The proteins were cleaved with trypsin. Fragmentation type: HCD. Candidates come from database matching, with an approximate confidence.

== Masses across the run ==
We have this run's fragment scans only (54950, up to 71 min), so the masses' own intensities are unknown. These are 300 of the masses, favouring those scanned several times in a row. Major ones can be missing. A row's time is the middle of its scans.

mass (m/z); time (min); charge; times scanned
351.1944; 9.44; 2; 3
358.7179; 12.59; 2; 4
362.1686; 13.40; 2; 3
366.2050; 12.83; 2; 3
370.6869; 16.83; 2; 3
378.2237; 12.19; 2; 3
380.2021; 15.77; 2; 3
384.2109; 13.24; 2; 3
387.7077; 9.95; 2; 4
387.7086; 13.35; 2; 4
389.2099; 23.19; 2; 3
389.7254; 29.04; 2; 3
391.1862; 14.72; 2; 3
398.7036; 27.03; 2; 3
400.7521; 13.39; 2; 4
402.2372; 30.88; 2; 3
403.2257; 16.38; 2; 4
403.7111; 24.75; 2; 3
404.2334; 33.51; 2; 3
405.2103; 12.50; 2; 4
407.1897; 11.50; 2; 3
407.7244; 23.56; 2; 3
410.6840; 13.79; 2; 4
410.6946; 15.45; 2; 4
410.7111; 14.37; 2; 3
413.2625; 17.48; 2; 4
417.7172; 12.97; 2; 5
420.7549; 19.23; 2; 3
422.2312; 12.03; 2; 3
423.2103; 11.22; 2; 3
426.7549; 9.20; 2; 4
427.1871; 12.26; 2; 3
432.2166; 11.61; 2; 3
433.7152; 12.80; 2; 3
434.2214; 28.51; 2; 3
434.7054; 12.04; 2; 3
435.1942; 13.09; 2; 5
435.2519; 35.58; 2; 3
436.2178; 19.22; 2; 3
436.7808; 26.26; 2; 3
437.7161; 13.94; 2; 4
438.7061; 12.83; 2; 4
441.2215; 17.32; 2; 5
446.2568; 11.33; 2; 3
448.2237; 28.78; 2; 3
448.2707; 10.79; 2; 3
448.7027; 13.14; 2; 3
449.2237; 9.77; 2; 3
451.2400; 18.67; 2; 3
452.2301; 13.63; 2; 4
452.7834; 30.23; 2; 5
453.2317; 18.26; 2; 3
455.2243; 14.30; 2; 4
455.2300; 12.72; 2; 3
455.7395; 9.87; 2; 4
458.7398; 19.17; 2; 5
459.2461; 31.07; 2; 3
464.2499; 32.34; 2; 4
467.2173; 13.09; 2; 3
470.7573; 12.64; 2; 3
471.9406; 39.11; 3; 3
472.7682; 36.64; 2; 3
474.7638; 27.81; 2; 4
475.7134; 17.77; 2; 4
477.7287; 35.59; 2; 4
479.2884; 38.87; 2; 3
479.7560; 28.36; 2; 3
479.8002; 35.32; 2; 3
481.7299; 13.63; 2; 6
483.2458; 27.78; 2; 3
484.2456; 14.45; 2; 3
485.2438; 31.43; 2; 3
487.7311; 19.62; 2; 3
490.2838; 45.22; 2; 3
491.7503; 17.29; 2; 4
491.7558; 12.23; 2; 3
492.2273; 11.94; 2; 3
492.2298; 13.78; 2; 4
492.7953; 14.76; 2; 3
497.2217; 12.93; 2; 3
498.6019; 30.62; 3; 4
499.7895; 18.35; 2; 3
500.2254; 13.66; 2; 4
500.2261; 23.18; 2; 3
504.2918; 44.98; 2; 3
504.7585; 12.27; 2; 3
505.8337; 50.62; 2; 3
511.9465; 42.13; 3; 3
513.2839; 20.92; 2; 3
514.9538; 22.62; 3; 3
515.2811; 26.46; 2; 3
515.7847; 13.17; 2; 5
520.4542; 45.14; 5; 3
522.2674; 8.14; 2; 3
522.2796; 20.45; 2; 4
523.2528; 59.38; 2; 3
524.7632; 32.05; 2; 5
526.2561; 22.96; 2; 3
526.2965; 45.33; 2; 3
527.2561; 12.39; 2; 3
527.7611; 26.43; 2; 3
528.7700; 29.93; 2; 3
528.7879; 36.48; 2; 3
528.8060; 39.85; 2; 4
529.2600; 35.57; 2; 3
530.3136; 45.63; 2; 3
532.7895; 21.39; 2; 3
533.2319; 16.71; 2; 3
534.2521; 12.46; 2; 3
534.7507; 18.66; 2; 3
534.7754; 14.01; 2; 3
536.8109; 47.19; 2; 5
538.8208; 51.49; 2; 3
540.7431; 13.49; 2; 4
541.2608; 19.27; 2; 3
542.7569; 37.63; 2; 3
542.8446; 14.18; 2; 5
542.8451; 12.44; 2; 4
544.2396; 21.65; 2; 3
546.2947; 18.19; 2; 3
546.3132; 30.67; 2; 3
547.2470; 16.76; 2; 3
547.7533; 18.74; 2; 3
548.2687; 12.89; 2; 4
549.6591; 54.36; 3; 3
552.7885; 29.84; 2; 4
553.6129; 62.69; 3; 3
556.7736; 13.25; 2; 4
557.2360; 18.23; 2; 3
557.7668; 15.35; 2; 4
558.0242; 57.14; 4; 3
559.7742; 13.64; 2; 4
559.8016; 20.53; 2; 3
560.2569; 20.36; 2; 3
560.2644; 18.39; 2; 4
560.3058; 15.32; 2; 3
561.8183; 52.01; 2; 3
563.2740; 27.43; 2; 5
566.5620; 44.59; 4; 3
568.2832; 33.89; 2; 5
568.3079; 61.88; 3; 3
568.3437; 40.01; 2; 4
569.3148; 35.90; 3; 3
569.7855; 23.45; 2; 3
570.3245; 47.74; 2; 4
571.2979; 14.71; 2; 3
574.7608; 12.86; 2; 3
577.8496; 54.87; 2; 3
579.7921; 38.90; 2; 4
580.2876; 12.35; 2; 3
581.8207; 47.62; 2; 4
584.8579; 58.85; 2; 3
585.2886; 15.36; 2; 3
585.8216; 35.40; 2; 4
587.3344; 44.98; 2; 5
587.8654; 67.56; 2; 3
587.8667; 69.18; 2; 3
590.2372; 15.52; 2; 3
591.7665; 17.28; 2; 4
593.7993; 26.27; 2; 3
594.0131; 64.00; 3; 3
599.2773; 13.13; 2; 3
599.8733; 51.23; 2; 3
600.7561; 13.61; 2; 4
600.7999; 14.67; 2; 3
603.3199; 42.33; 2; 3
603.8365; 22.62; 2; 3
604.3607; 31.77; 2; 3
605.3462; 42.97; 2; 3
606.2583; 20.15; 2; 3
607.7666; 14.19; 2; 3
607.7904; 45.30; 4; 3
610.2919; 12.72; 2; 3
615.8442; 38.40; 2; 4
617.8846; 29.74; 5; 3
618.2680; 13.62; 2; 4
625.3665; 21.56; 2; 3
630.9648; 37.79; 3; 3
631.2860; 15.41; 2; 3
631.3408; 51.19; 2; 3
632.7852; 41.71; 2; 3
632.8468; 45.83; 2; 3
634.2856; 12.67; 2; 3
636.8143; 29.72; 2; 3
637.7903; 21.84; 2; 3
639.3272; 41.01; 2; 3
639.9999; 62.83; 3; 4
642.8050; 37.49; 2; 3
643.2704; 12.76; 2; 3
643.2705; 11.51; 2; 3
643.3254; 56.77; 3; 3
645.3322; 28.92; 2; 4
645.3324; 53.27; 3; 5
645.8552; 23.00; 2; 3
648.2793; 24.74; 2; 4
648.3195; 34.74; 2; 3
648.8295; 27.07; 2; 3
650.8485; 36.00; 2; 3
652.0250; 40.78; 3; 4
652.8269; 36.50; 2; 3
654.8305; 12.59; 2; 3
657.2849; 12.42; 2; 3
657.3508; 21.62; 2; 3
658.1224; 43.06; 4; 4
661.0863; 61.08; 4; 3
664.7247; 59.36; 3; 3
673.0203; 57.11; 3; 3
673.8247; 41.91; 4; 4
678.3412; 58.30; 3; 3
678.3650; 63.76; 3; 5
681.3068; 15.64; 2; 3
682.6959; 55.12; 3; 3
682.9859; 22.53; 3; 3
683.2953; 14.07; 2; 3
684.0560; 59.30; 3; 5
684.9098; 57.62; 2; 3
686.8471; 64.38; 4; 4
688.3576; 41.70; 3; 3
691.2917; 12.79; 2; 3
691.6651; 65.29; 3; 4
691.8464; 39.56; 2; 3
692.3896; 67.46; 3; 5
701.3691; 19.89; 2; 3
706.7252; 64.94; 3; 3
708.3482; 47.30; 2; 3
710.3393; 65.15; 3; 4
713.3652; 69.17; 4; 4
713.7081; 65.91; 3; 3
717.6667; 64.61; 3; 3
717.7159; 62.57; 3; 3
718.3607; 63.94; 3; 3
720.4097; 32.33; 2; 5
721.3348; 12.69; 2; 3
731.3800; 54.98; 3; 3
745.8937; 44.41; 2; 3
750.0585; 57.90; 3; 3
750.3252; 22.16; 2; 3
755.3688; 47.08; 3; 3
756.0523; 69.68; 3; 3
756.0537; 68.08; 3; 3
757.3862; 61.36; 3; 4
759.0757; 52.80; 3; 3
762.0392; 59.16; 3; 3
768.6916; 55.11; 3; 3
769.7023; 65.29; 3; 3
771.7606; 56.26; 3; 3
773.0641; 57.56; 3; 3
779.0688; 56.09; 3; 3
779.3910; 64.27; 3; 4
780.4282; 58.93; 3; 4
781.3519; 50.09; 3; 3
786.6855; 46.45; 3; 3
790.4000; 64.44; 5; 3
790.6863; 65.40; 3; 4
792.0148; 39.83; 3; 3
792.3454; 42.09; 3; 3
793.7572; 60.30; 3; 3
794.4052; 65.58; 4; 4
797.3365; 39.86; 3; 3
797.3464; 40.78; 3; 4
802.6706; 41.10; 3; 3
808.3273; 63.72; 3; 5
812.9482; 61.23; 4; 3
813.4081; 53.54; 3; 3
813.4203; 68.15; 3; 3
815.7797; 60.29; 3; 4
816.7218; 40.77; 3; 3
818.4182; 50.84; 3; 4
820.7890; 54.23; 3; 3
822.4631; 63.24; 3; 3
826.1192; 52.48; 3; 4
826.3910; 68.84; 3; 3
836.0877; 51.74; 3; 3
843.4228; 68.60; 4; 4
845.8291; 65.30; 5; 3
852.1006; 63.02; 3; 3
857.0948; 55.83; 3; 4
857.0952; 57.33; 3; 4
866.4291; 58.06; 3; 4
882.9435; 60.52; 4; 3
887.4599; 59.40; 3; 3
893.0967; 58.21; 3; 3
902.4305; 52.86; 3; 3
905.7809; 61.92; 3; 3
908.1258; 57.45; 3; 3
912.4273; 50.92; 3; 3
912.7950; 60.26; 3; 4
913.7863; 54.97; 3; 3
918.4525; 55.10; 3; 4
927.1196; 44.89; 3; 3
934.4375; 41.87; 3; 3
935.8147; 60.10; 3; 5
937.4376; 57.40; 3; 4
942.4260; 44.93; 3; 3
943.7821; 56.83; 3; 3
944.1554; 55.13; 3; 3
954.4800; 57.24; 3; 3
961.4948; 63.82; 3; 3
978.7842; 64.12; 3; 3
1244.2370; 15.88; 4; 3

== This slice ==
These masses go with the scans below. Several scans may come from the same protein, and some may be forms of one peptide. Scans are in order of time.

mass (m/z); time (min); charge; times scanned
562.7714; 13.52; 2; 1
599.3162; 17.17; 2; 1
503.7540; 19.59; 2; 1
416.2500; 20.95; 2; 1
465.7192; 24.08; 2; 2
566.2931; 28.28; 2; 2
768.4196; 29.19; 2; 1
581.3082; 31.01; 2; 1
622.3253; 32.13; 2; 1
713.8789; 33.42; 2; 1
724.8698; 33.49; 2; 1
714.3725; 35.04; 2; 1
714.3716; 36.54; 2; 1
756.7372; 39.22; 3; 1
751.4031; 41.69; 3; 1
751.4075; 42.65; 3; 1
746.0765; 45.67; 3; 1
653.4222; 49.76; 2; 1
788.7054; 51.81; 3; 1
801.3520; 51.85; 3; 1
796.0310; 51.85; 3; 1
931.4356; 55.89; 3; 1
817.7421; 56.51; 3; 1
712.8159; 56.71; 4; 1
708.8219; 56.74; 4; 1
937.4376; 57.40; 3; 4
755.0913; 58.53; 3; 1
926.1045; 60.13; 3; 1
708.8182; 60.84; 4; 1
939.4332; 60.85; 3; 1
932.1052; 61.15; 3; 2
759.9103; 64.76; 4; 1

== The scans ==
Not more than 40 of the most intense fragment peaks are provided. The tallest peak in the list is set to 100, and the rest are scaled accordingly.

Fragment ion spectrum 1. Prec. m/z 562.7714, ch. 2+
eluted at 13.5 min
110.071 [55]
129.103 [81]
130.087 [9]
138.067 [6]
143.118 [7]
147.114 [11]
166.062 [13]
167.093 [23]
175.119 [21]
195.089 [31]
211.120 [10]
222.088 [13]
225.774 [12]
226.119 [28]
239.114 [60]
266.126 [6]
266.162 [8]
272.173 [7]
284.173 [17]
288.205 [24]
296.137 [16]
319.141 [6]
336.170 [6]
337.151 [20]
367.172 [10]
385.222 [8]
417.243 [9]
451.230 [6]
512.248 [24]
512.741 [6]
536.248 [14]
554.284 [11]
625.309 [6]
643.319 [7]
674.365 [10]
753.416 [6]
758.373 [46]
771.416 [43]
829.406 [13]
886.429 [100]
Leading candidate: THGAPEDEIR, confident, 99%
Fragment assignments:
y8 886.429
b2 239.114
imm(H) 110.071
y6 758.373
int(HG) 195.089
int(GAP) 226.119
y2 288.205
y9^2 512.248
int(HG-28) 167.093
y1 175.119
b3 296.137
y7 829.406
b4 367.172
a2 211.120
y3 417.243
int(HGA) 266.126

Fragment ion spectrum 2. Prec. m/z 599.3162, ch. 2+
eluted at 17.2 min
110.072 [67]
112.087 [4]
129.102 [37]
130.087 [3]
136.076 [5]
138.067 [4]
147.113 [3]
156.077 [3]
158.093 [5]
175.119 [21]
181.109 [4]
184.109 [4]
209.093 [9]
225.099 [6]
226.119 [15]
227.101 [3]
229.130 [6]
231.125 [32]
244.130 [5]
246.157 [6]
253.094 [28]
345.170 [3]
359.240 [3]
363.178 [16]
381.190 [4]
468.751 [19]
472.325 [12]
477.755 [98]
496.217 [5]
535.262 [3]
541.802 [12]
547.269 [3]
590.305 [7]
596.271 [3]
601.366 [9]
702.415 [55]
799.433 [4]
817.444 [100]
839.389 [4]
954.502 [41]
Leading candidate: DKHDTELIAR, confident, 99%
Fragment assignments:
y7 817.444
y8^2 477.755
imm(H) 110.072
y6 702.415
y8 954.502
int(HD) 253.094
y1 175.119
y8-18^2 468.751
b3-18 363.178
b2-18 226.119
y4 472.325
y9^2 541.802
y5 601.366
p-18^2 590.305
int(HD-28) 225.099
y2-17 229.130
y2 246.157
b2 244.130
y1-17 158.093
b4 496.217
y7-18 799.433
b3 381.190
b7 839.389
imm(R-17) 112.087
y3 359.240
b2-17 227.101

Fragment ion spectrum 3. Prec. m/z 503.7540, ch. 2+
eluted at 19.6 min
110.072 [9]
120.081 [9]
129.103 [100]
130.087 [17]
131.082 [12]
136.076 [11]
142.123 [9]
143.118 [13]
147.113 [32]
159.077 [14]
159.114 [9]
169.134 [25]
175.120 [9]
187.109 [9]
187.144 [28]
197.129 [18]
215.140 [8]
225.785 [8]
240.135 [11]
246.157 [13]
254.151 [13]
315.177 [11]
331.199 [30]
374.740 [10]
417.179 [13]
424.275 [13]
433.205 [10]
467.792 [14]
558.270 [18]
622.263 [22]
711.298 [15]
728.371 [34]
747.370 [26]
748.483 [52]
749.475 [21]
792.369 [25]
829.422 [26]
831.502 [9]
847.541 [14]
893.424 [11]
Leading candidate: ITGIQDM[Oxidation]GR, confident, 99%
Fragment assignments:
y7-64 728.371
a2 187.144
y8-64 829.422
y7 792.369
y5 622.263
b2-18 197.129
y5-64 558.270
b3-18 254.151
y8 893.424
y3-64 315.177
y1 175.120
b2 215.140

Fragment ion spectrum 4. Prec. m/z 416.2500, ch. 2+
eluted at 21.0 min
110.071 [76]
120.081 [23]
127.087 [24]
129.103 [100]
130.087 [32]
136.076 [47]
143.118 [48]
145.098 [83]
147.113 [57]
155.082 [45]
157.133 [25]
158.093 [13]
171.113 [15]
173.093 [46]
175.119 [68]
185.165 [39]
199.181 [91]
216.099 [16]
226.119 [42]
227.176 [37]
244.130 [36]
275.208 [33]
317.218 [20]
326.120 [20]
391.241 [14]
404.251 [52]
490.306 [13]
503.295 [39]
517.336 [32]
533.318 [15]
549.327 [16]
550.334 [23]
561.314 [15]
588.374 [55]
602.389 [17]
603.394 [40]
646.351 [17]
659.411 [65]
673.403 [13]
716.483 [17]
Leading candidate: ATAAISGLK, probable, 95%
Fragment assignments:
y1-18 129.103
a2 145.098
y7 659.411
y1 147.113
y6 588.374
y4 404.251
b2 173.093
b2-18 155.082
b3-18 226.119
b3 244.130
y1-17 130.087
y5 517.336
y3 317.218

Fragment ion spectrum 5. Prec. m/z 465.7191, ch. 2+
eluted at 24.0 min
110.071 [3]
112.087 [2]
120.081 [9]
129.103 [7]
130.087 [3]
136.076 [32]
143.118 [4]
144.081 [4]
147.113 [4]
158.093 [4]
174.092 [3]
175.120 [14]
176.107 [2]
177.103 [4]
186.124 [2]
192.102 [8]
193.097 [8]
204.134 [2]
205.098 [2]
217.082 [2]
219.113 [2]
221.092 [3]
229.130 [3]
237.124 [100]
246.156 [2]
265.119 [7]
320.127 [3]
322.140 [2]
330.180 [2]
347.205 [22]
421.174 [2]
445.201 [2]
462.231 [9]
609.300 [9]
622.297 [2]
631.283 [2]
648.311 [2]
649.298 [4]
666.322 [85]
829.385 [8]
Leading candidate: TYGFDTAR, confident, 99%
Fragment assignments:
a2 237.124
y6 666.322
imm(Y) 136.076
y3 347.205
y1 175.120
y5 609.300
y4 462.231
imm(F) 120.081
y7 829.385
int(YG-28) 193.097
b2 265.119
y6-17 649.298
y1-17 158.093
int(GF-28) 177.103
int(GFD) 320.127
y2-17 229.130
int(YG) 221.092
b3 322.140
y3-17 330.180
int(GF) 205.098
y2 246.156
imm(R-17) 112.087
y4-17 445.201
int(GFDT) 421.174
int(DT) 217.082
y6-18 648.311

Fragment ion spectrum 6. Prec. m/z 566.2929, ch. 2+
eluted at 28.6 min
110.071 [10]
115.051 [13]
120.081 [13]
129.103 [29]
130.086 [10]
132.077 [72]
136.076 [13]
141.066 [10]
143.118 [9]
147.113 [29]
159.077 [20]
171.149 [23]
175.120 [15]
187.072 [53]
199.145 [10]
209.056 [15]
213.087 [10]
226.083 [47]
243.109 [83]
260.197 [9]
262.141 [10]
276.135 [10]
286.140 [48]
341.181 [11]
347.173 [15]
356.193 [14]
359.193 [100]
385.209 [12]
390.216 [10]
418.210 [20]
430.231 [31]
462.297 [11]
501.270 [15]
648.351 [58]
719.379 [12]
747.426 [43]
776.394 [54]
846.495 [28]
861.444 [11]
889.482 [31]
Leading candidate: NQIGAFAAPDK, confident, 99%
Fragment assignments:
y3 359.193
b2 243.109
y8 776.394
b2-17 226.083
y9 889.482
y4 430.231
y1 147.113
y1-18 129.103
y5 501.270
int(GAFA) 347.173
b3 356.193
imm(F) 120.081
y7 719.379
y3-18 341.181
y1-17 130.086
int(PD) 213.087
y2 262.141
int(GAF) 276.135

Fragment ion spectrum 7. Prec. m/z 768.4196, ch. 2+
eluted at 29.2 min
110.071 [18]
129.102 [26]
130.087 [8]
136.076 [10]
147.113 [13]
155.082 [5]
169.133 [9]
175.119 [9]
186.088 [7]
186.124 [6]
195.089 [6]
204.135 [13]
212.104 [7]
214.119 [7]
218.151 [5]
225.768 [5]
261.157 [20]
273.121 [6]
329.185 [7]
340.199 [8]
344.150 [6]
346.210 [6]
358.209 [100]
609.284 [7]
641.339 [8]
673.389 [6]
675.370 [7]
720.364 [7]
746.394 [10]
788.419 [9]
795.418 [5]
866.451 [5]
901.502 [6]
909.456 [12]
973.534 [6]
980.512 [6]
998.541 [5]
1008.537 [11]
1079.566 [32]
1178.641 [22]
Leading candidate: VNAGPVHAYVAVPGGK, confident, 99%
Fragment assignments:
y4 358.209
b11 1079.566
y1-18 129.102
b12 1178.641
y3 261.157
imm(H) 110.071
y2 204.135
y1 147.113
b9 909.456
b10 1008.537
b8 746.394
imm(Y) 136.076
y1-17 130.087
y4-18 340.199
int(PGG) 212.104
b2 214.119
int(NA) 186.088
a2 186.124
int(GP) 155.082
y10 998.541

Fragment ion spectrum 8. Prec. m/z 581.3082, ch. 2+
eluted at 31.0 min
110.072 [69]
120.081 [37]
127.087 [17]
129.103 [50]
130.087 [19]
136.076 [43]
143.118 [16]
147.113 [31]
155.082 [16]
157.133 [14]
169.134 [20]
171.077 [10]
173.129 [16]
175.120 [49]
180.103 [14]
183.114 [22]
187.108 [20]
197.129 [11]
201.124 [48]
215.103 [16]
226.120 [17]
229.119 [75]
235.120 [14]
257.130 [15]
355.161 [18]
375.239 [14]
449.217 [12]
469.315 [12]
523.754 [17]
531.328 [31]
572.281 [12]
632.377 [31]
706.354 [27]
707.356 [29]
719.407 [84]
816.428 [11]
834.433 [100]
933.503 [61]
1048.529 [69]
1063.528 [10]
Leading candidate: IDVDSTGVVTR, confident, 99%
Fragment assignments:
y8 834.433
y7 719.407
b2 229.119
y10 1048.529
y9 933.503
y1 175.120
a2 201.124
y5 531.328
y6 632.377
int(DV-28) 187.108
int(DV) 215.103
y3 375.239
y8-18 816.428

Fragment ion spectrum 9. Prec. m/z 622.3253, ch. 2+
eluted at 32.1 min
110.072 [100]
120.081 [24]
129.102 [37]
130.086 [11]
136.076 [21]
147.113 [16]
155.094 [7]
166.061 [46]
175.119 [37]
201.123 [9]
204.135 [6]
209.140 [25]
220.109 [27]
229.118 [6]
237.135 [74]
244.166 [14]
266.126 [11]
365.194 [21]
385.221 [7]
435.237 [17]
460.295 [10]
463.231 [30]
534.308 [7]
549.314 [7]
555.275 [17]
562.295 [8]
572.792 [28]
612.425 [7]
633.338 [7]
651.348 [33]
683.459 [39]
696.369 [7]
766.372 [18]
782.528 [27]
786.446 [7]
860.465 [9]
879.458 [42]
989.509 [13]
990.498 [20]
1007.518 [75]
Leading candidate: VHQLDFSLER, confident, 99%
Fragment assignments:
imm(H) 110.072
y8 1007.518
b2 237.135
y7 879.458
y1 175.119
y5 651.348
y9^2 572.792
a2 209.140
imm(F) 120.081
b3 365.194
y8-17 990.498
y6 766.372
y8-18 989.509
int(HQ) 266.126
int(SL) 201.123
y5-18 633.338
int(LD) 229.118

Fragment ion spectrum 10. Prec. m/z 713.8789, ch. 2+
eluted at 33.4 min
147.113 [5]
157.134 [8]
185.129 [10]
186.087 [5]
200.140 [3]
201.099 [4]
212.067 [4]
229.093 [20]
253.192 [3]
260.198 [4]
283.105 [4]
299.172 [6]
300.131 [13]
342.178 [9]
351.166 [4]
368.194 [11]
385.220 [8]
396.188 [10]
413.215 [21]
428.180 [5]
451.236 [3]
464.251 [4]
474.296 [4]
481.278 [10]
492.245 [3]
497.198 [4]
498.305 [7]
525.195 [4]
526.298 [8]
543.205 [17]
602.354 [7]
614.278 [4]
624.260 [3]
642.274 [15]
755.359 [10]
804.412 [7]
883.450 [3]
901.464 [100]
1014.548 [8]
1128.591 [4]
Leading candidate: IANNLPSDQDVIK, confident, 99%
Fragment assignments:
y8 901.464
b4 413.215
int(NN) 229.093
int(PSDQD) 543.205
int(PSDQDV) 642.274
int(ANN) 300.131
b2 185.129
b4-17 396.188
int(NNL) 342.178
b5 526.298
a4 385.220
y9 1014.548
a2 157.134
y5 602.354
a5 498.305
y7 804.412
b3 299.172
y1 147.113
int(AN) 186.087
int(PSDQ) 428.180
y10 1128.591
int(NN-28) 201.099
y4 474.296
y2 260.198
y8^2 451.236
y8-18 883.450

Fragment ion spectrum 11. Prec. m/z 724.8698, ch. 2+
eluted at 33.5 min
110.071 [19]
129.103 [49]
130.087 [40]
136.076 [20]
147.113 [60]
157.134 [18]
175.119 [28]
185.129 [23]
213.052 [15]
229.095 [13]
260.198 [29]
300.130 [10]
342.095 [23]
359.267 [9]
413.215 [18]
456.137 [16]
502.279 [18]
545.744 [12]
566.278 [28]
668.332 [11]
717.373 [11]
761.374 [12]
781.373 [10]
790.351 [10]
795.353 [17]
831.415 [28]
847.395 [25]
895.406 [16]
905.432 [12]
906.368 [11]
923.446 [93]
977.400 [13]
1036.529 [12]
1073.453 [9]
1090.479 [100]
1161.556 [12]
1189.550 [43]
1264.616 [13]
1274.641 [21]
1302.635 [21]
Compared with scan 10, the neutral mass is about 21.98 Da heavier. Shared peaks include that scan's b2, b4, y1 and y2. Shifted by that mass: scan 10's y8 to 923.446, y9 to 1036.529.
Leading candidate: IANNLPSDQDVIK + a sodium ion in place of a proton (+21.982 Da) (site open), probable, 90%
Fragment assignments:
b10 1090.479
y8 923.446
y1 147.113
y1-18 129.103
b11 1189.550
y1-17 130.087
y2 260.198
b8 847.395
b2 185.129
a12 1274.641
b12 1302.635
b4 413.215
a2 157.134
y11 1264.616
int(NN) 229.095
a11 1161.556
y8-18 905.432
y9 1036.529
y12^2 668.332
int(ANN) 300.130
y3 359.267
b10-17 1073.453

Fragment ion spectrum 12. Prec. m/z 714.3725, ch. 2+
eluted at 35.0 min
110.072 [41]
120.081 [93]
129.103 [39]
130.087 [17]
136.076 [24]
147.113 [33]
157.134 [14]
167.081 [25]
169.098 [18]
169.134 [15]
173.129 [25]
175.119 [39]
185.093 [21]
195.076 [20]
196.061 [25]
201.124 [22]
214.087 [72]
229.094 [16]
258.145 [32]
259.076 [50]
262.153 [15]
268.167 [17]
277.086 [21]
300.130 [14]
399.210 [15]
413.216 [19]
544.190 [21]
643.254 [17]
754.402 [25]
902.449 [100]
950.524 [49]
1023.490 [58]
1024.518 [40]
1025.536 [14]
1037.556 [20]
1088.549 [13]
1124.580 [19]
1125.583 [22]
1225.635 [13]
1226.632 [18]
Relative to scan 10, this peptide measures about 0.99 Da heavier. Shared peaks include scan 10's b4 and y1. Shifted by that mass: that scan's y8 to 902.449.
Leading candidate: IANNLPSDQ[Deamidated]DVIK, possible, 60%
Fragment assignments:
y8 902.449
y1-18 129.103
y1 147.113
b4 413.216
y1-17 130.087
a2 157.134

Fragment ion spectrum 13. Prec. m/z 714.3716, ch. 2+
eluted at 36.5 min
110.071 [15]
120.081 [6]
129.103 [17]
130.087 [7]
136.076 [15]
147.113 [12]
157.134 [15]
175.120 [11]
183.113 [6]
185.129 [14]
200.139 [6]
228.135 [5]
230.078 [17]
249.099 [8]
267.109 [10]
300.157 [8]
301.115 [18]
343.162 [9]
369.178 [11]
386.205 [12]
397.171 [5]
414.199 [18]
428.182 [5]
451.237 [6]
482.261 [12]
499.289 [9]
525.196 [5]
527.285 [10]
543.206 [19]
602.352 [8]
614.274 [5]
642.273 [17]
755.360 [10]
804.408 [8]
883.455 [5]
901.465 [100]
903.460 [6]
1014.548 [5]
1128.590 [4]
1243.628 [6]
Against scan 10, this peptide measures about 0.99 Da heavier. The peaks in common include scan 10's b2, y1, y5, y7, y8, y8^2, y9 and y10. Shifted by that mass: scan 10's b3 to 300.157, b4 to 414.199, b5 to 527.285.
Leading candidate: IAN[Deamidated]NLPSDQDVIK, confident, 98%
Fragment assignments:
y8 901.465
int(PSDQD) 543.206
b4 414.199
int(AN[Deamidated]N) 301.115
y1-18 129.103
int(PSDQDV) 642.273
int(N[Deamidated]N) 230.078
a2 157.134
b2 185.129
a4 386.205
y1 147.113
b5 527.285
int(N[Deamidated]NL) 343.162
a5 499.289
y7 804.408
y5 602.352
b3 300.157
y1-17 130.087
int(NL-28) 200.139
y8^2 451.237
y11 1243.628
int(PSDQ) 428.182
y9 1014.548
b4-17 397.171
y8-18 883.455
int(NL) 228.135
y10 1128.590

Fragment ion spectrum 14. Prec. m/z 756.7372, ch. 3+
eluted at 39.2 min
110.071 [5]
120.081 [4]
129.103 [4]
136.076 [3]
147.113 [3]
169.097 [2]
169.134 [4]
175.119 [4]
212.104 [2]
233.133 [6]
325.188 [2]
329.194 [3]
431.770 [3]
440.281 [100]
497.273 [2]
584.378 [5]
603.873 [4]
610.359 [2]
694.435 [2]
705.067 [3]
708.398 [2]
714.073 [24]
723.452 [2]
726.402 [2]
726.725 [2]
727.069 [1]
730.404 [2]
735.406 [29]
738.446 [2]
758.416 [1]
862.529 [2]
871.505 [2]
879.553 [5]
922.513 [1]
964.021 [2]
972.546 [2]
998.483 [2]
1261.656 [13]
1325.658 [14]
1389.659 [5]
Leading candidate: M[Oxidation]IM[Oxidation]ATNRPDVLDPALLRPGR, possible, 60%
Fragment assignments:
y8^2 440.281
p-64^3 735.406
b12-64 1325.658
a2 233.133
y8 879.553
b12 1389.659
y11^2 603.873
y1 175.119
y8-17^2 431.770
y3 329.194
y8-17 862.529
int(PA) 169.097
y6-17 694.435
y17-17^2 922.513

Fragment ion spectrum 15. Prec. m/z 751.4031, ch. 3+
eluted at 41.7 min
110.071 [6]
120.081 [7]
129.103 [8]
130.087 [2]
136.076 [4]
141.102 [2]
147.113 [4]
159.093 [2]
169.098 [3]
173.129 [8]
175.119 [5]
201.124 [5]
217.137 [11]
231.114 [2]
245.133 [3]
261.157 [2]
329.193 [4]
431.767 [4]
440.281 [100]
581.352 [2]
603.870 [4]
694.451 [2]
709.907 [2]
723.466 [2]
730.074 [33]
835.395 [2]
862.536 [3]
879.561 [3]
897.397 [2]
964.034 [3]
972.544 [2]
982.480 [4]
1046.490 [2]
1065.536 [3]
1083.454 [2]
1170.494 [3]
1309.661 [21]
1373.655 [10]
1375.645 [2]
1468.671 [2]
Leading candidate: MIM[Oxidation]ATNRPDVLDPALLRPGR, likely, 80% or M[Oxidation]IMATNRPDVLDPALLRPGR, unlikely, 5%
Fragment assignments for the first candidate:
y8^2 440.281
p-64^3 730.074
b12-64 1309.661
a2 217.137
b12 1373.655
y1 175.119
b9-64 982.480
y3 329.193
y8-17^2 431.767
y11^2 603.870
y8 879.561
y8-17 862.536
b2 245.133
int(PA) 169.098
y13^2 709.907
int(PA-28) 141.102
b9 1046.490
y5-17 581.352

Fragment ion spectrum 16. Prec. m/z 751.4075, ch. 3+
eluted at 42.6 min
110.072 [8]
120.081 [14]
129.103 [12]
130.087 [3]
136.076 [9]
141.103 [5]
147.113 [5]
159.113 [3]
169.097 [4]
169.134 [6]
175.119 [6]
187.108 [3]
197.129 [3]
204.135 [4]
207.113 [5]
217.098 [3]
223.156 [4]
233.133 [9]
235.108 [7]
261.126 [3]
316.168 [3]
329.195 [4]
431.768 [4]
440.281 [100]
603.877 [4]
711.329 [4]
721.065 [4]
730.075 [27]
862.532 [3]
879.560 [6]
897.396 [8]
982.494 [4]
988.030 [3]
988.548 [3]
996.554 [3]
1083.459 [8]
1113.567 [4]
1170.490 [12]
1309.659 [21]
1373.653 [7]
Leading candidate: M[Oxidation]IMATNRPDVLDPALLRPGR, probable, 90%
Fragment assignments:
y8^2 440.281
p-64^3 730.075
b12-64 1309.659
a2 233.133
b12 1373.653
y1 175.119
y8 879.560
int(PA-28) 141.103
y8-17^2 431.768
y3 329.195
int(PA) 169.097
y11^2 603.877
y18-17^2 988.030
int(IMA) 316.168
y8-17 862.532
y18^2 996.554
b2 261.126
b2-64 197.129
Another precursor seems to contribute: FSVSGEGEGDATYGK (2+, m/z 752.33): y1 147.113, y2 204.135, b2 235.108, y7 711.329, y9 897.396, y11 1083.459, y12 1170.490

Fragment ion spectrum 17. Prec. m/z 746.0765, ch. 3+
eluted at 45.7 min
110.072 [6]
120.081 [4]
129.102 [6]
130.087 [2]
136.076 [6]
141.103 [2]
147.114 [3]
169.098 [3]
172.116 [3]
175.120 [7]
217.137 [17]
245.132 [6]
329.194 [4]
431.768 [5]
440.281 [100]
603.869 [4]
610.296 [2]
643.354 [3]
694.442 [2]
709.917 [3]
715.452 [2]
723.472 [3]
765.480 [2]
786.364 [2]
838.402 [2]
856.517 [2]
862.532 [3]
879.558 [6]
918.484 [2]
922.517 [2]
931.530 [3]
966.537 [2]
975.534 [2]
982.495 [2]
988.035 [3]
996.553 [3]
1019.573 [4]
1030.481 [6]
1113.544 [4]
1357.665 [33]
Against scan 16, this peptide measures about 15.99 Da lighter. Recurring here: that scan's y1, y3, y8, y8^2, y11^2 and y18^2. Moved by the same mass: scan 16's b2 to 245.132, b12 to 1357.665.
Leading candidate: MIMATNRPDVLDPALLRPGR, probable, 90%
Fragment assignments:
y8^2 440.281
b12 1357.665
a2 217.137
y1 175.120
b2 245.132
b9 1030.481
y8 879.558
y8-17^2 431.768
y11^2 603.869
y3 329.194
y18-17^2 988.035
int(PA) 169.098
y8-17 862.532
y18^2 996.553
y13^2 709.917
int(PA-28) 141.103
y17-17^2 922.517
y6-17 694.442
y7-17 765.480

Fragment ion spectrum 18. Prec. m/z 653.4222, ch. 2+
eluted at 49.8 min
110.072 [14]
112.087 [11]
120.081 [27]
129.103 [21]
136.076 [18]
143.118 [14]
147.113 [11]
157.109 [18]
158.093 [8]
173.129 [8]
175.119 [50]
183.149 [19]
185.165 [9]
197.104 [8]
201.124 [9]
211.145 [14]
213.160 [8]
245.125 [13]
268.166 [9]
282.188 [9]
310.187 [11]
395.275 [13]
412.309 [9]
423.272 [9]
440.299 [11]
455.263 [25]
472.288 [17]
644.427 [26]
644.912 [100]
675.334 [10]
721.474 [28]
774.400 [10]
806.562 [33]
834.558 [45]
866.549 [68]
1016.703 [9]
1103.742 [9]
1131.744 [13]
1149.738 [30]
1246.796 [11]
Leading candidate: RGLIPLAIPLSR, probable, 90%
Fragment assignments:
p-17^2 644.912
y8 866.549
y1 175.119
b8 834.558
a8 806.562
y11 1149.738
b7 721.474
y4-17 455.263
int(IP-28) 183.149
y1-18 157.109
y4 472.288
int(IP) 211.145
y2-17 245.125
imm(R-17) 112.087
b3-17 310.187
b4 440.299
int(LS) 201.124
b4-17 423.272
b2-17 197.104
int(LS-28) 173.129
y1-17 158.093

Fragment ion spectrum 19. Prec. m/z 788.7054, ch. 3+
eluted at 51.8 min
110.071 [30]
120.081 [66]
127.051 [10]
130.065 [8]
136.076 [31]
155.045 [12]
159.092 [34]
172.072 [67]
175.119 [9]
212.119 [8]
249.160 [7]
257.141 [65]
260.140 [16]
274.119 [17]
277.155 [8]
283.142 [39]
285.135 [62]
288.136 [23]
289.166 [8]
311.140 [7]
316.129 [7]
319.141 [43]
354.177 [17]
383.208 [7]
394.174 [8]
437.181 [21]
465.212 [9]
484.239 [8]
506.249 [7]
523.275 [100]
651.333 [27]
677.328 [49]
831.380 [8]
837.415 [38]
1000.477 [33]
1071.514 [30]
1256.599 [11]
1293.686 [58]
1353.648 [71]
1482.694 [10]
Leading candidate: GNFYLTWEPGQAYWQPHNR, confident, 99%
Fragment assignments:
y4 523.275
y11 1353.648
b2 172.072
imm(F) 120.081
y11^2 677.328
b3 319.141
int(PGQ) 283.142
y6 837.415
imm(W) 159.092
y7 1000.477
imm(Y) 136.076
y8 1071.514
imm(H) 110.071
y5 651.333
int(TW) 288.136
int(PGQA) 354.177
int(TW-28) 260.140
b2-17 155.045
y10 1256.599
y12 1482.694
y1 175.119
y2 289.166
int(YL) 277.155
y4-17 506.249
int(WE) 316.129
int(YL-28) 249.160
int(FY) 311.140

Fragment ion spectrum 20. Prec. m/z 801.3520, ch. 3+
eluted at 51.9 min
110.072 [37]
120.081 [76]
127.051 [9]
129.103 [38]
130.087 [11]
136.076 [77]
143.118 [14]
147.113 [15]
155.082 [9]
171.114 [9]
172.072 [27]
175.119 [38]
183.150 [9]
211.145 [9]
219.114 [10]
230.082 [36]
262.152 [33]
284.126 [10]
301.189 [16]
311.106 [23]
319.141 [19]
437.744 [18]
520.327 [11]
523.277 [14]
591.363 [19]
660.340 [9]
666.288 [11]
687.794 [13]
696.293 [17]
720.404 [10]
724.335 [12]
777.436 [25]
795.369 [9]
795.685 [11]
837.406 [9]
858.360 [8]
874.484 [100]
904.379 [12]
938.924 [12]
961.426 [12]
Leading candidate: GNFYLTWEPGQAYWQPHNR and a potassium ion in place of a proton (+37.956 Da), position not fixed by the fragments, unlikely, 30%
Fragment assignments:
imm(Y) 136.076
imm(F) 120.081
y1 175.119
imm(H) 110.072
b2 172.072
b3 319.141
y4 523.277
y14^2 904.379
p-17^3 795.685
y6 837.406

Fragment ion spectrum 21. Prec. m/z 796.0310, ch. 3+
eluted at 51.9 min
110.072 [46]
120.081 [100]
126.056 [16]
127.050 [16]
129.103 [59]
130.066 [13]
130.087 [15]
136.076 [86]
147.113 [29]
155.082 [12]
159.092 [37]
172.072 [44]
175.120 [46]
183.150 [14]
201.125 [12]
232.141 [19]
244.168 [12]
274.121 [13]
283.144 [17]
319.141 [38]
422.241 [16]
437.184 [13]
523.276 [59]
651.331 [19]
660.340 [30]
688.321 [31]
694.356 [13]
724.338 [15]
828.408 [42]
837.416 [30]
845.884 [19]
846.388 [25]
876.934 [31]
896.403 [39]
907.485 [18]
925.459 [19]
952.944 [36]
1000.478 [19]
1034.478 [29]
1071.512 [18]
Compared with scan 19, the neutral mass is about 21.98 Da heavier. Recurring here: that scan's b2, b3, y1, y4, y5, y6, y7 and y8.
Leading candidate: GNFYLTWEPGQAYWQPHNR with a sodium ion in place of a proton (+21.982 Da); the site is not settled, probable, 90%
Fragment assignments:
imm(F) 120.081
imm(Y) 136.076
y4 523.276
y1 175.120
imm(H) 110.072
b2 172.072
y14^2 896.403
b3 319.141
imm(W) 159.092
y15^2 952.944
y6 837.416
y16^2 1034.478
y13^2+i 846.388
y5 651.331
y13^2 845.884
y7 1000.478
y8 1071.512
int(PG) 155.082

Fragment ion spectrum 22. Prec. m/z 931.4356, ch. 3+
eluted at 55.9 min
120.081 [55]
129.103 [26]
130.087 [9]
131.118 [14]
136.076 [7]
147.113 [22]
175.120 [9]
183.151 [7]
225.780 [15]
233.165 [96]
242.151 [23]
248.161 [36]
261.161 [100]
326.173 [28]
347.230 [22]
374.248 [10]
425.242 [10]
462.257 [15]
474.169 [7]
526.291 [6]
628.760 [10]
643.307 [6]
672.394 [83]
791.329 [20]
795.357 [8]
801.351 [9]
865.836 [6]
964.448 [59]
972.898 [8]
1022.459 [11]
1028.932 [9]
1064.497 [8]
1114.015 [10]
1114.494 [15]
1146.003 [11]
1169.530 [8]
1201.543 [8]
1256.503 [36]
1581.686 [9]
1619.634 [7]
Leading candidate: LFIQTM[Oxidation]DPDHEDRFDFD[Dehydrated]PLDVTK, unlikely, 10% or LFIQTM[Oxidation]DPDHED[Dehydrated]RFDFDPLDVTK, unlikely, 10% or LFIQTM[Oxidation]DPDHEDRFD[Dehydrated]FDPLDVTK, unlikely, 10% or LFIQTM[Oxidation]DPD[Dehydrated]HEDRFDFDPLDVTK, unlikely, 10%
Fragment assignments for the first candidate:
b2 261.161
a2 233.165
y6 672.394
y16^2 964.448
imm(F) 120.081
y2 248.161
int(PLD) 326.173
y1-18 129.103
int(IQ) 242.151
y3 347.230
y1 147.113
y4 462.257
y19^2 1146.003
b3 374.248
int(PLDV) 425.242
y1-17 130.087
int(PLDVT) 526.291

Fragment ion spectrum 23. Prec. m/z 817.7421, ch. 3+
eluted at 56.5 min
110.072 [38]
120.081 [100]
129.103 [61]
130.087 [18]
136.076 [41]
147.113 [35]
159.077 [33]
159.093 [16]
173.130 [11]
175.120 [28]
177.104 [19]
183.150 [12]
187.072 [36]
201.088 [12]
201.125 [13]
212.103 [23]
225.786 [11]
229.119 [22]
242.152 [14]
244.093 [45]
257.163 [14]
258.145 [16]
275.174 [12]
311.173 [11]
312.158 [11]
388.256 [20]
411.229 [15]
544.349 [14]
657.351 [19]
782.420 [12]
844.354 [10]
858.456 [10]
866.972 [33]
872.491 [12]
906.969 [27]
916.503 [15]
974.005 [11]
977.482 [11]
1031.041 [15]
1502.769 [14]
Leading candidate: DAGFNEVVAEDRTEQFVGVLQK, probable, 90%
Fragment assignments:
imm(F) 120.081
y1-18 129.103
b3 244.093
b2 187.072
y1 147.113
a2 159.077
y3 388.256
y1-17 130.087
y2-17 258.145
y18^2 1031.041
y2-18 257.163
y5 544.349
y2 275.174
y17^2 974.005

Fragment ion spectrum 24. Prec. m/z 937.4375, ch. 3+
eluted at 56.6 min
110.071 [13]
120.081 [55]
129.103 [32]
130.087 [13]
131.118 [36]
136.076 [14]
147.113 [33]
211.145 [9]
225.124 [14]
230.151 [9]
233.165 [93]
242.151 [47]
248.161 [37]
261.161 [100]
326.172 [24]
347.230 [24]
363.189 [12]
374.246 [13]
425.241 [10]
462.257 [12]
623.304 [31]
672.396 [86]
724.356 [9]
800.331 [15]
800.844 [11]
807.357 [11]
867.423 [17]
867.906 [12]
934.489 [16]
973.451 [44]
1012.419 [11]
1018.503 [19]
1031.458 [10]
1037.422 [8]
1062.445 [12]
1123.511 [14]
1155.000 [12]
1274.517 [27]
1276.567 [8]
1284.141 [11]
Leading candidate: LFIQTM[Oxidation]DPDHEDRFDFDPLDVTK, probable, 90% or IFIQTM[Oxidation]DPDHEDRFDFDPLDVTK, unlikely, 10%
Fragment assignments for the first candidate:
b2 261.161
a2 233.165
y6 672.396
imm(F) 120.081
int(IQ) 242.151
y16^2 973.451
y2 248.161
y1 147.113
y1-18 129.103
int(DPL) 326.172
y3 347.230
y8 934.489
b3 374.246
imm(H) 110.071
y1-17 130.087
y4 462.257
y19^2 1155.000
int(PLDV) 425.241
y2-18 230.151
int(PL) 211.145

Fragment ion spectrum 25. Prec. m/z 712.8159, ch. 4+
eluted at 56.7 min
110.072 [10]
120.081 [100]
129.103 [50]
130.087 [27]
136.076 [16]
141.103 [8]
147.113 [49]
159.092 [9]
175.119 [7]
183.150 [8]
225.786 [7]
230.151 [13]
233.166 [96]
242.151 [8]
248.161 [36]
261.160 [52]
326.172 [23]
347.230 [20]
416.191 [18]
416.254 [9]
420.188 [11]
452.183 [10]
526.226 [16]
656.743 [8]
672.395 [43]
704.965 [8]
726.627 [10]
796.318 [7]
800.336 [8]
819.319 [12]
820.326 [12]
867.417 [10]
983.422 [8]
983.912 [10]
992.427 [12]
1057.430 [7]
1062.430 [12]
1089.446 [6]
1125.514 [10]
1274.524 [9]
Leading candidate: LFIQTM[Oxidation]DPDHEDRFDFDPLDVTK with a calcium ion in place of two protons (+37.947 Da) (unlocalised), unlikely, 35%
Fragment assignments:
imm(F) 120.081
a2 233.166
b2 261.160
y1-18 129.103
y1 147.113
y6 672.395
y2 248.161
y1-17 130.087
int(DPL) 326.172
y3 347.230
y2-18 230.151
imm(H) 110.072
y14^2 867.417
int(IQ) 242.151

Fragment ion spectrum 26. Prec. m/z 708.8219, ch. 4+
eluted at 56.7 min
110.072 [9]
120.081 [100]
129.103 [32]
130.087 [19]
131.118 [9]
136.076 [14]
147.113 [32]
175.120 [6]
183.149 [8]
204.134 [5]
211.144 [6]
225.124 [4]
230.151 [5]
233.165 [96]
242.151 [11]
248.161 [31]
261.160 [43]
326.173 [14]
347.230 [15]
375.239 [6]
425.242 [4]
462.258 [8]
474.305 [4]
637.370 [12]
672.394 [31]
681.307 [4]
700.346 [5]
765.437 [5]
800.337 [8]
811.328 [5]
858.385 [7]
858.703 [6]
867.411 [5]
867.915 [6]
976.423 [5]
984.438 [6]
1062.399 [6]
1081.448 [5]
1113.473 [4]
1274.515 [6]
Leading candidate: LFIQTM[Oxidation]DPDHEDRFDFDPLDVTK with a sodium ion in place of a proton (+21.982 Da); the site is not settled, unlikely, 35%
Fragment assignments:
imm(F) 120.081
a2 233.165
b2 261.160
y1-18 129.103
y1 147.113
y6 672.394
y2 248.161
y1-17 130.087
y3 347.230
int(DPL) 326.173
int(IQ) 242.151
imm(H) 110.072
y4 462.258
int(PL-28) 183.149
int(PL) 211.144
y14^2+i 867.915
y2-18 230.151
y14^2 867.411
int(PLDV) 425.242

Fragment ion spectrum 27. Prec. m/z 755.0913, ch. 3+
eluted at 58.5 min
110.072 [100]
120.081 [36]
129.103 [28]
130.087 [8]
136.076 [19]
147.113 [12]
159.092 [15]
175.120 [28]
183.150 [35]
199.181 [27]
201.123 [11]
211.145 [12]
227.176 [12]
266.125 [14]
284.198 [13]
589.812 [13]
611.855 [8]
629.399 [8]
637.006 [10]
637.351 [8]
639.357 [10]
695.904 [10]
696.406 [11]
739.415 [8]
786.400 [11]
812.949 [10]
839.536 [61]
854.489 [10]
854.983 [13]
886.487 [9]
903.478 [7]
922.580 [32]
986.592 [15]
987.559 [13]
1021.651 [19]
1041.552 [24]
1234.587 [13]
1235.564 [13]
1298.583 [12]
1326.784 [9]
Leading candidate: IIGAHFFSPAHVM[Oxidation]PLLEIVR, probable, 90%
Fragment assignments:
imm(H) 110.072
y7 839.536
imm(F) 120.081
int(PL-28) 183.150
y8-64 922.580
y1 175.120
a2 199.181
b10 1041.552
int(GAH) 266.125
b11^2 589.812
y15-64^2+i 854.983
b3 284.198
int(PL) 211.145
b2 227.176
y12^2+i 696.406
y12^2 695.904
y14^2 812.949
y15-64^2 854.489
b6 639.357
y15^2 886.487
y12-64 1326.784
y10^2 611.855
y13^2 739.415
y5 629.399

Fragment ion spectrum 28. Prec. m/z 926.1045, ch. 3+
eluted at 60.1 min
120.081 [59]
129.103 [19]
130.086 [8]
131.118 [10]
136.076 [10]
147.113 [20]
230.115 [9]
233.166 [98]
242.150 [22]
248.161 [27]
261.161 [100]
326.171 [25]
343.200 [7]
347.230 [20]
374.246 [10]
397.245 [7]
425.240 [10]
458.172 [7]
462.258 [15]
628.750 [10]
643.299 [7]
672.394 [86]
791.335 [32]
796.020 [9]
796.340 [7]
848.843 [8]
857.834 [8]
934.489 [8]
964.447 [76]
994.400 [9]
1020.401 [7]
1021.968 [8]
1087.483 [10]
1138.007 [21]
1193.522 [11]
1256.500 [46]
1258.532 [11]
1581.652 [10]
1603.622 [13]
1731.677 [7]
Leading candidate: LFIQTMDPD[Dehydrated]HEDRFDFDPLDVTK, unlikely, 25% or LFIQTMDPDHED[Dehydrated]RFDFDPLDVTK, unlikely, 25% or LFIQTMDPDHEDRFD[Dehydrated]FDPLDVTK, unlikely, 25% or LFIQTMDPDHE[Dehydrated]DRFDFDPLDVTK, unlikely, 10%
Fragment assignments for the first candidate:
b2 261.161
a2 233.166
y6 672.394
y16^2 964.447
imm(F) 120.081
y2 248.161
int(DPL) 326.171
int(IQ) 242.150
y19^2 1138.007
y1 147.113
y3 347.230
y1-18 129.103
y4 462.258
y20-17^2 1193.522
b3 374.246
y18^2 1087.483
int(PLDV) 425.240
int(QT) 230.115
y1-17 130.086
y8 934.489
y17^2 1021.968
int(IQT) 343.200

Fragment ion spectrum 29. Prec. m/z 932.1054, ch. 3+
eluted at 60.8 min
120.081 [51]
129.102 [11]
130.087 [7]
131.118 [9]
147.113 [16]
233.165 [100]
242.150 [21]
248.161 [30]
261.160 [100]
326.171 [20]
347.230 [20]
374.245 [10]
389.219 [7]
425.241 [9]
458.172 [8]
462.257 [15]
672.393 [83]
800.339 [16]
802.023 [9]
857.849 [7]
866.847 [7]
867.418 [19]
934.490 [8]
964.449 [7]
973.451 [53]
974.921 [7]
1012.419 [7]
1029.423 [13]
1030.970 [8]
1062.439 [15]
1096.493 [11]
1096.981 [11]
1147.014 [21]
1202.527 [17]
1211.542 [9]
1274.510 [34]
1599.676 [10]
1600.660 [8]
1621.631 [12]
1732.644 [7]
Relative to scan 24, this peptide measures about 16.00 Da lighter. Shared peaks include that scan's b3, y1, y2, y3, y4, y6, y8 and y16^2. Shifted by that mass, divided by the ion's charge: scan 24's y19^2 to 1147.014.
Leading candidate: LFIQTMDPDHEDRFDFDPLDVTK, probable, 90% or IFIQTMDPDHEDRFDFDPLDVTK, unlikely, 10%
Fragment assignments for the first candidate:
b2 261.160
a2 233.165
y6 672.393
y16^2 973.451
imm(F) 120.081
y2 248.161
y19^2 1147.014
int(IQ) 242.150
y3 347.230
int(DPL) 326.171
y14^2 867.418
y20-17^2 1202.527
y1 147.113
y4 462.257
y18^2 1096.493
y1-18 129.102
b3 374.245
int(PLDV) 425.241
y17^2 1030.970
y8 934.490
y1-17 130.087
int(FIQ) 389.219
y16-18^2 964.449

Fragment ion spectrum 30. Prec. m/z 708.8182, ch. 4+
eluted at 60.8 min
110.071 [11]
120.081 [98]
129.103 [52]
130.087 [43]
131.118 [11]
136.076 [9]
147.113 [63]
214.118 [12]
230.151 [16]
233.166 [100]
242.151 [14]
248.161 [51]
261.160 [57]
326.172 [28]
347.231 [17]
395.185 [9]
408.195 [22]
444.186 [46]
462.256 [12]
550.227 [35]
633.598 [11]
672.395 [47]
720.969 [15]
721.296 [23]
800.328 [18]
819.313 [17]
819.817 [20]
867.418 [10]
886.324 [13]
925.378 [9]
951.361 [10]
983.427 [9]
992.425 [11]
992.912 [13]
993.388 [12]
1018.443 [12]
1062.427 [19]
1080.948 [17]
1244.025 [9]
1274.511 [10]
Leading candidate: LFIQTMDPDHEDRFDFDPLDVTK with a calcium ion in place of two protons (+37.947 Da); the site is not settled, unlikely, 35%
Fragment assignments:
a2 233.166
imm(F) 120.081
y1 147.113
b2 261.160
y1-18 129.103
y2 248.161
y6 672.395
y1-17 130.087
int(DPL) 326.172
y3 347.231
b17^2 1080.948
y2-18 230.151
b17^3 720.969
int(IQ) 242.151
y4 462.256
b15^3 633.598
imm(H) 110.071
y14^2 867.418

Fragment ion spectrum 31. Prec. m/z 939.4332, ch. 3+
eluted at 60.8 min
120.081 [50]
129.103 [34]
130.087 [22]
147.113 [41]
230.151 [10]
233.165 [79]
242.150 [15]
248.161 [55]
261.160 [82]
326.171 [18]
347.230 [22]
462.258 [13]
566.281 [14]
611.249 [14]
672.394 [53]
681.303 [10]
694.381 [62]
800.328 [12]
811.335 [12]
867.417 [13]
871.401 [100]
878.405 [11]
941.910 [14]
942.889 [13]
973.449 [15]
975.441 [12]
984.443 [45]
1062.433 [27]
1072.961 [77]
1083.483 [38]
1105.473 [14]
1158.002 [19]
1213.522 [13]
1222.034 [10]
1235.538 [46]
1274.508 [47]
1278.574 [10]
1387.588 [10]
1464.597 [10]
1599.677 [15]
Relative to scan 29, the neutral mass is about 21.98 Da heavier. Shared peaks include that scan's b2, y1, y2, y3, y4, y6, y14^2 and y16^2. Moved by the same mass, divided by the ion's charge: scan 29's y19^2 to 1158.002.
Leading candidate: LFIQTMDPDHEDRFDFDPLDVTK, carrying a sodium ion in place of a proton (+21.982 Da) at an undetermined site, likely, 80% or IFIQTMDPDHEDRFDFDPLDVTK with a sodium ion in place of a proton (+21.982 Da); the site is not settled, unlikely, 10%
Fragment assignments for the first candidate:
b7 871.401
b2 261.160
a2 233.165
b17^2 1072.961
y2 248.161
y6 672.394
imm(F) 120.081
b20^2 1235.538
y1 147.113
b9 1083.483
y1-18 129.103
y3 347.230
y1-17 130.087
y19^2 1158.002
int(DPL) 326.171
y16^2 973.449
int(IQ) 242.150
b15^2 941.910
y20-17^2 1213.522
y14^2 867.417
y4 462.258
y20^2 1222.034
y2-18 230.151
y21^2 1278.574

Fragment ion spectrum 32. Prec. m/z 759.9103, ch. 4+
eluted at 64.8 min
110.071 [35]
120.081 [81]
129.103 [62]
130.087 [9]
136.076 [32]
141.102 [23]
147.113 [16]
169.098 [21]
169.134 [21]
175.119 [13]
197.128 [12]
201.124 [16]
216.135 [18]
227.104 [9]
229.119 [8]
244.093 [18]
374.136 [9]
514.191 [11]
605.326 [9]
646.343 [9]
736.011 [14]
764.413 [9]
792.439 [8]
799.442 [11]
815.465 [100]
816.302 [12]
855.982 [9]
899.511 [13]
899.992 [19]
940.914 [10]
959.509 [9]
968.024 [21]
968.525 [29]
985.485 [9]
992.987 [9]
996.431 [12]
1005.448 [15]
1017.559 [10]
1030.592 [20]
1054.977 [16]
Leading candidate: QDFGTIDILVHSLANGPEVSKPLLETSR, probable, 90%
Fragment assignments:
y7 815.465
imm(F) 120.081
imm(H) 110.071
y18^2+i 968.525
y18^2 968.024
y9 1030.592
int(SK) 216.135
b2 244.093
int(SL) 201.124
y1 175.119
y15^2 799.442
y19^2 1017.559
int(PE) 227.104
b3-17 374.136
y16^2 855.982
y18-17^2 959.509
y5 605.326
y22^3 792.439
int(ID) 229.119

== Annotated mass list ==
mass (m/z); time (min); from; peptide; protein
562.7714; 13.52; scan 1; THGAPEDEIR; -
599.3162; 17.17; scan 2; DKHDTELIAR; -
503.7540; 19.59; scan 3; ITGIQDM[Oxidation]GR; -
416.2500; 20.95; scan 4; ATAAISGLK; -
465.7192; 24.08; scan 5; TYGFDTAR; -
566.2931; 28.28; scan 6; NQIGAFAAPDK; -
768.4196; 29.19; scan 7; VNAGPVHAYVAVPGGK; -
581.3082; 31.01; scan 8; IDVDSTGVVTR; -
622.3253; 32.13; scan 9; VHQLDFSLER; -
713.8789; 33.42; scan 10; IANNLPSDQDVIK; -
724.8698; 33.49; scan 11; IANNLPSDQDVIK, carrying a sodium ion in place of a proton (+21.982 Da) at an undetermined site; -
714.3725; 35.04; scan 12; IANNLPSDQ[Deamidated]DVIK (uncertain); -
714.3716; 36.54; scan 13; IAN[Deamidated]NLPSDQDVIK; -
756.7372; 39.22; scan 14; M[Oxidation]IM[Oxidation]ATNRPDVLDPALLRPGR (uncertain); AAA+ ATPase domain-containing protein (A0A0C4BKL3), if the peptide is right
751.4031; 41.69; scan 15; MIM[Oxidation]ATNRPDVLDPALLRPGR (site uncertain); AAA+ ATPase domain-containing protein (A0A0C4BKL3)
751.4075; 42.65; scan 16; M[Oxidation]IMATNRPDVLDPALLRPGR; AAA+ ATPase domain-containing protein (A0A0C4BKL3)
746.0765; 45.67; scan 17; MIMATNRPDVLDPALLRPGR; AAA+ ATPase domain-containing protein (A0A0C4BKL3)
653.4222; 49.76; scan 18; RGLIPLAIPLSR; -
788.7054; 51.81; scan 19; GNFYLTWEPGQAYWQPHNR; -
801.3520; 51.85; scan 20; GNFYLTWEPGQAYWQPHNR with a potassium ion in place of a proton (+37.956 Da) (unlocalised) (only a guess); -
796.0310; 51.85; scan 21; GNFYLTWEPGQAYWQPHNR with a sodium ion in place of a proton (+21.982 Da); the site is not settled; -
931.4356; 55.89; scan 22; LFIQTM[Oxidation]DPDHEDRFDFD[Dehydrated]PLDVTK (only a guess); -
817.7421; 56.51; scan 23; DAGFNEVVAEDRTEQFVGVLQK; -
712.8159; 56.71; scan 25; LFIQTM[Oxidation]DPDHEDRFDFDPLDVTK, carrying a calcium ion in place of two protons (+37.947 Da) at an undetermined site (only a guess); -
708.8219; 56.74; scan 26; LFIQTM[Oxidation]DPDHEDRFDFDPLDVTK plus a sodium ion in place of a proton (+21.982 Da), site not determined (only a guess); -
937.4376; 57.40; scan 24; LFIQTM[Oxidation]DPDHEDRFDFDPLDVTK; -
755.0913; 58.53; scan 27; IIGAHFFSPAHVM[Oxidation]PLLEIVR; -
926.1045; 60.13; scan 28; LFIQTMDPD[Dehydrated]HEDRFDFDPLDVTK (site uncertain); -
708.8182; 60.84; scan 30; LFIQTMDPDHEDRFDFDPLDVTK plus a calcium ion in place of two protons (+37.947 Da), site not determined (only a guess); -
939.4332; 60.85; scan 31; LFIQTMDPDHEDRFDFDPLDVTK + a sodium ion in place of a proton (+21.982 Da) (site open) (I or L uncertain); -
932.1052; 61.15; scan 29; LFIQTMDPDHEDRFDFDPLDVTK; -
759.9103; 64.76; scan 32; QDFGTIDILVHSLANGPEVSKPLLETSR; -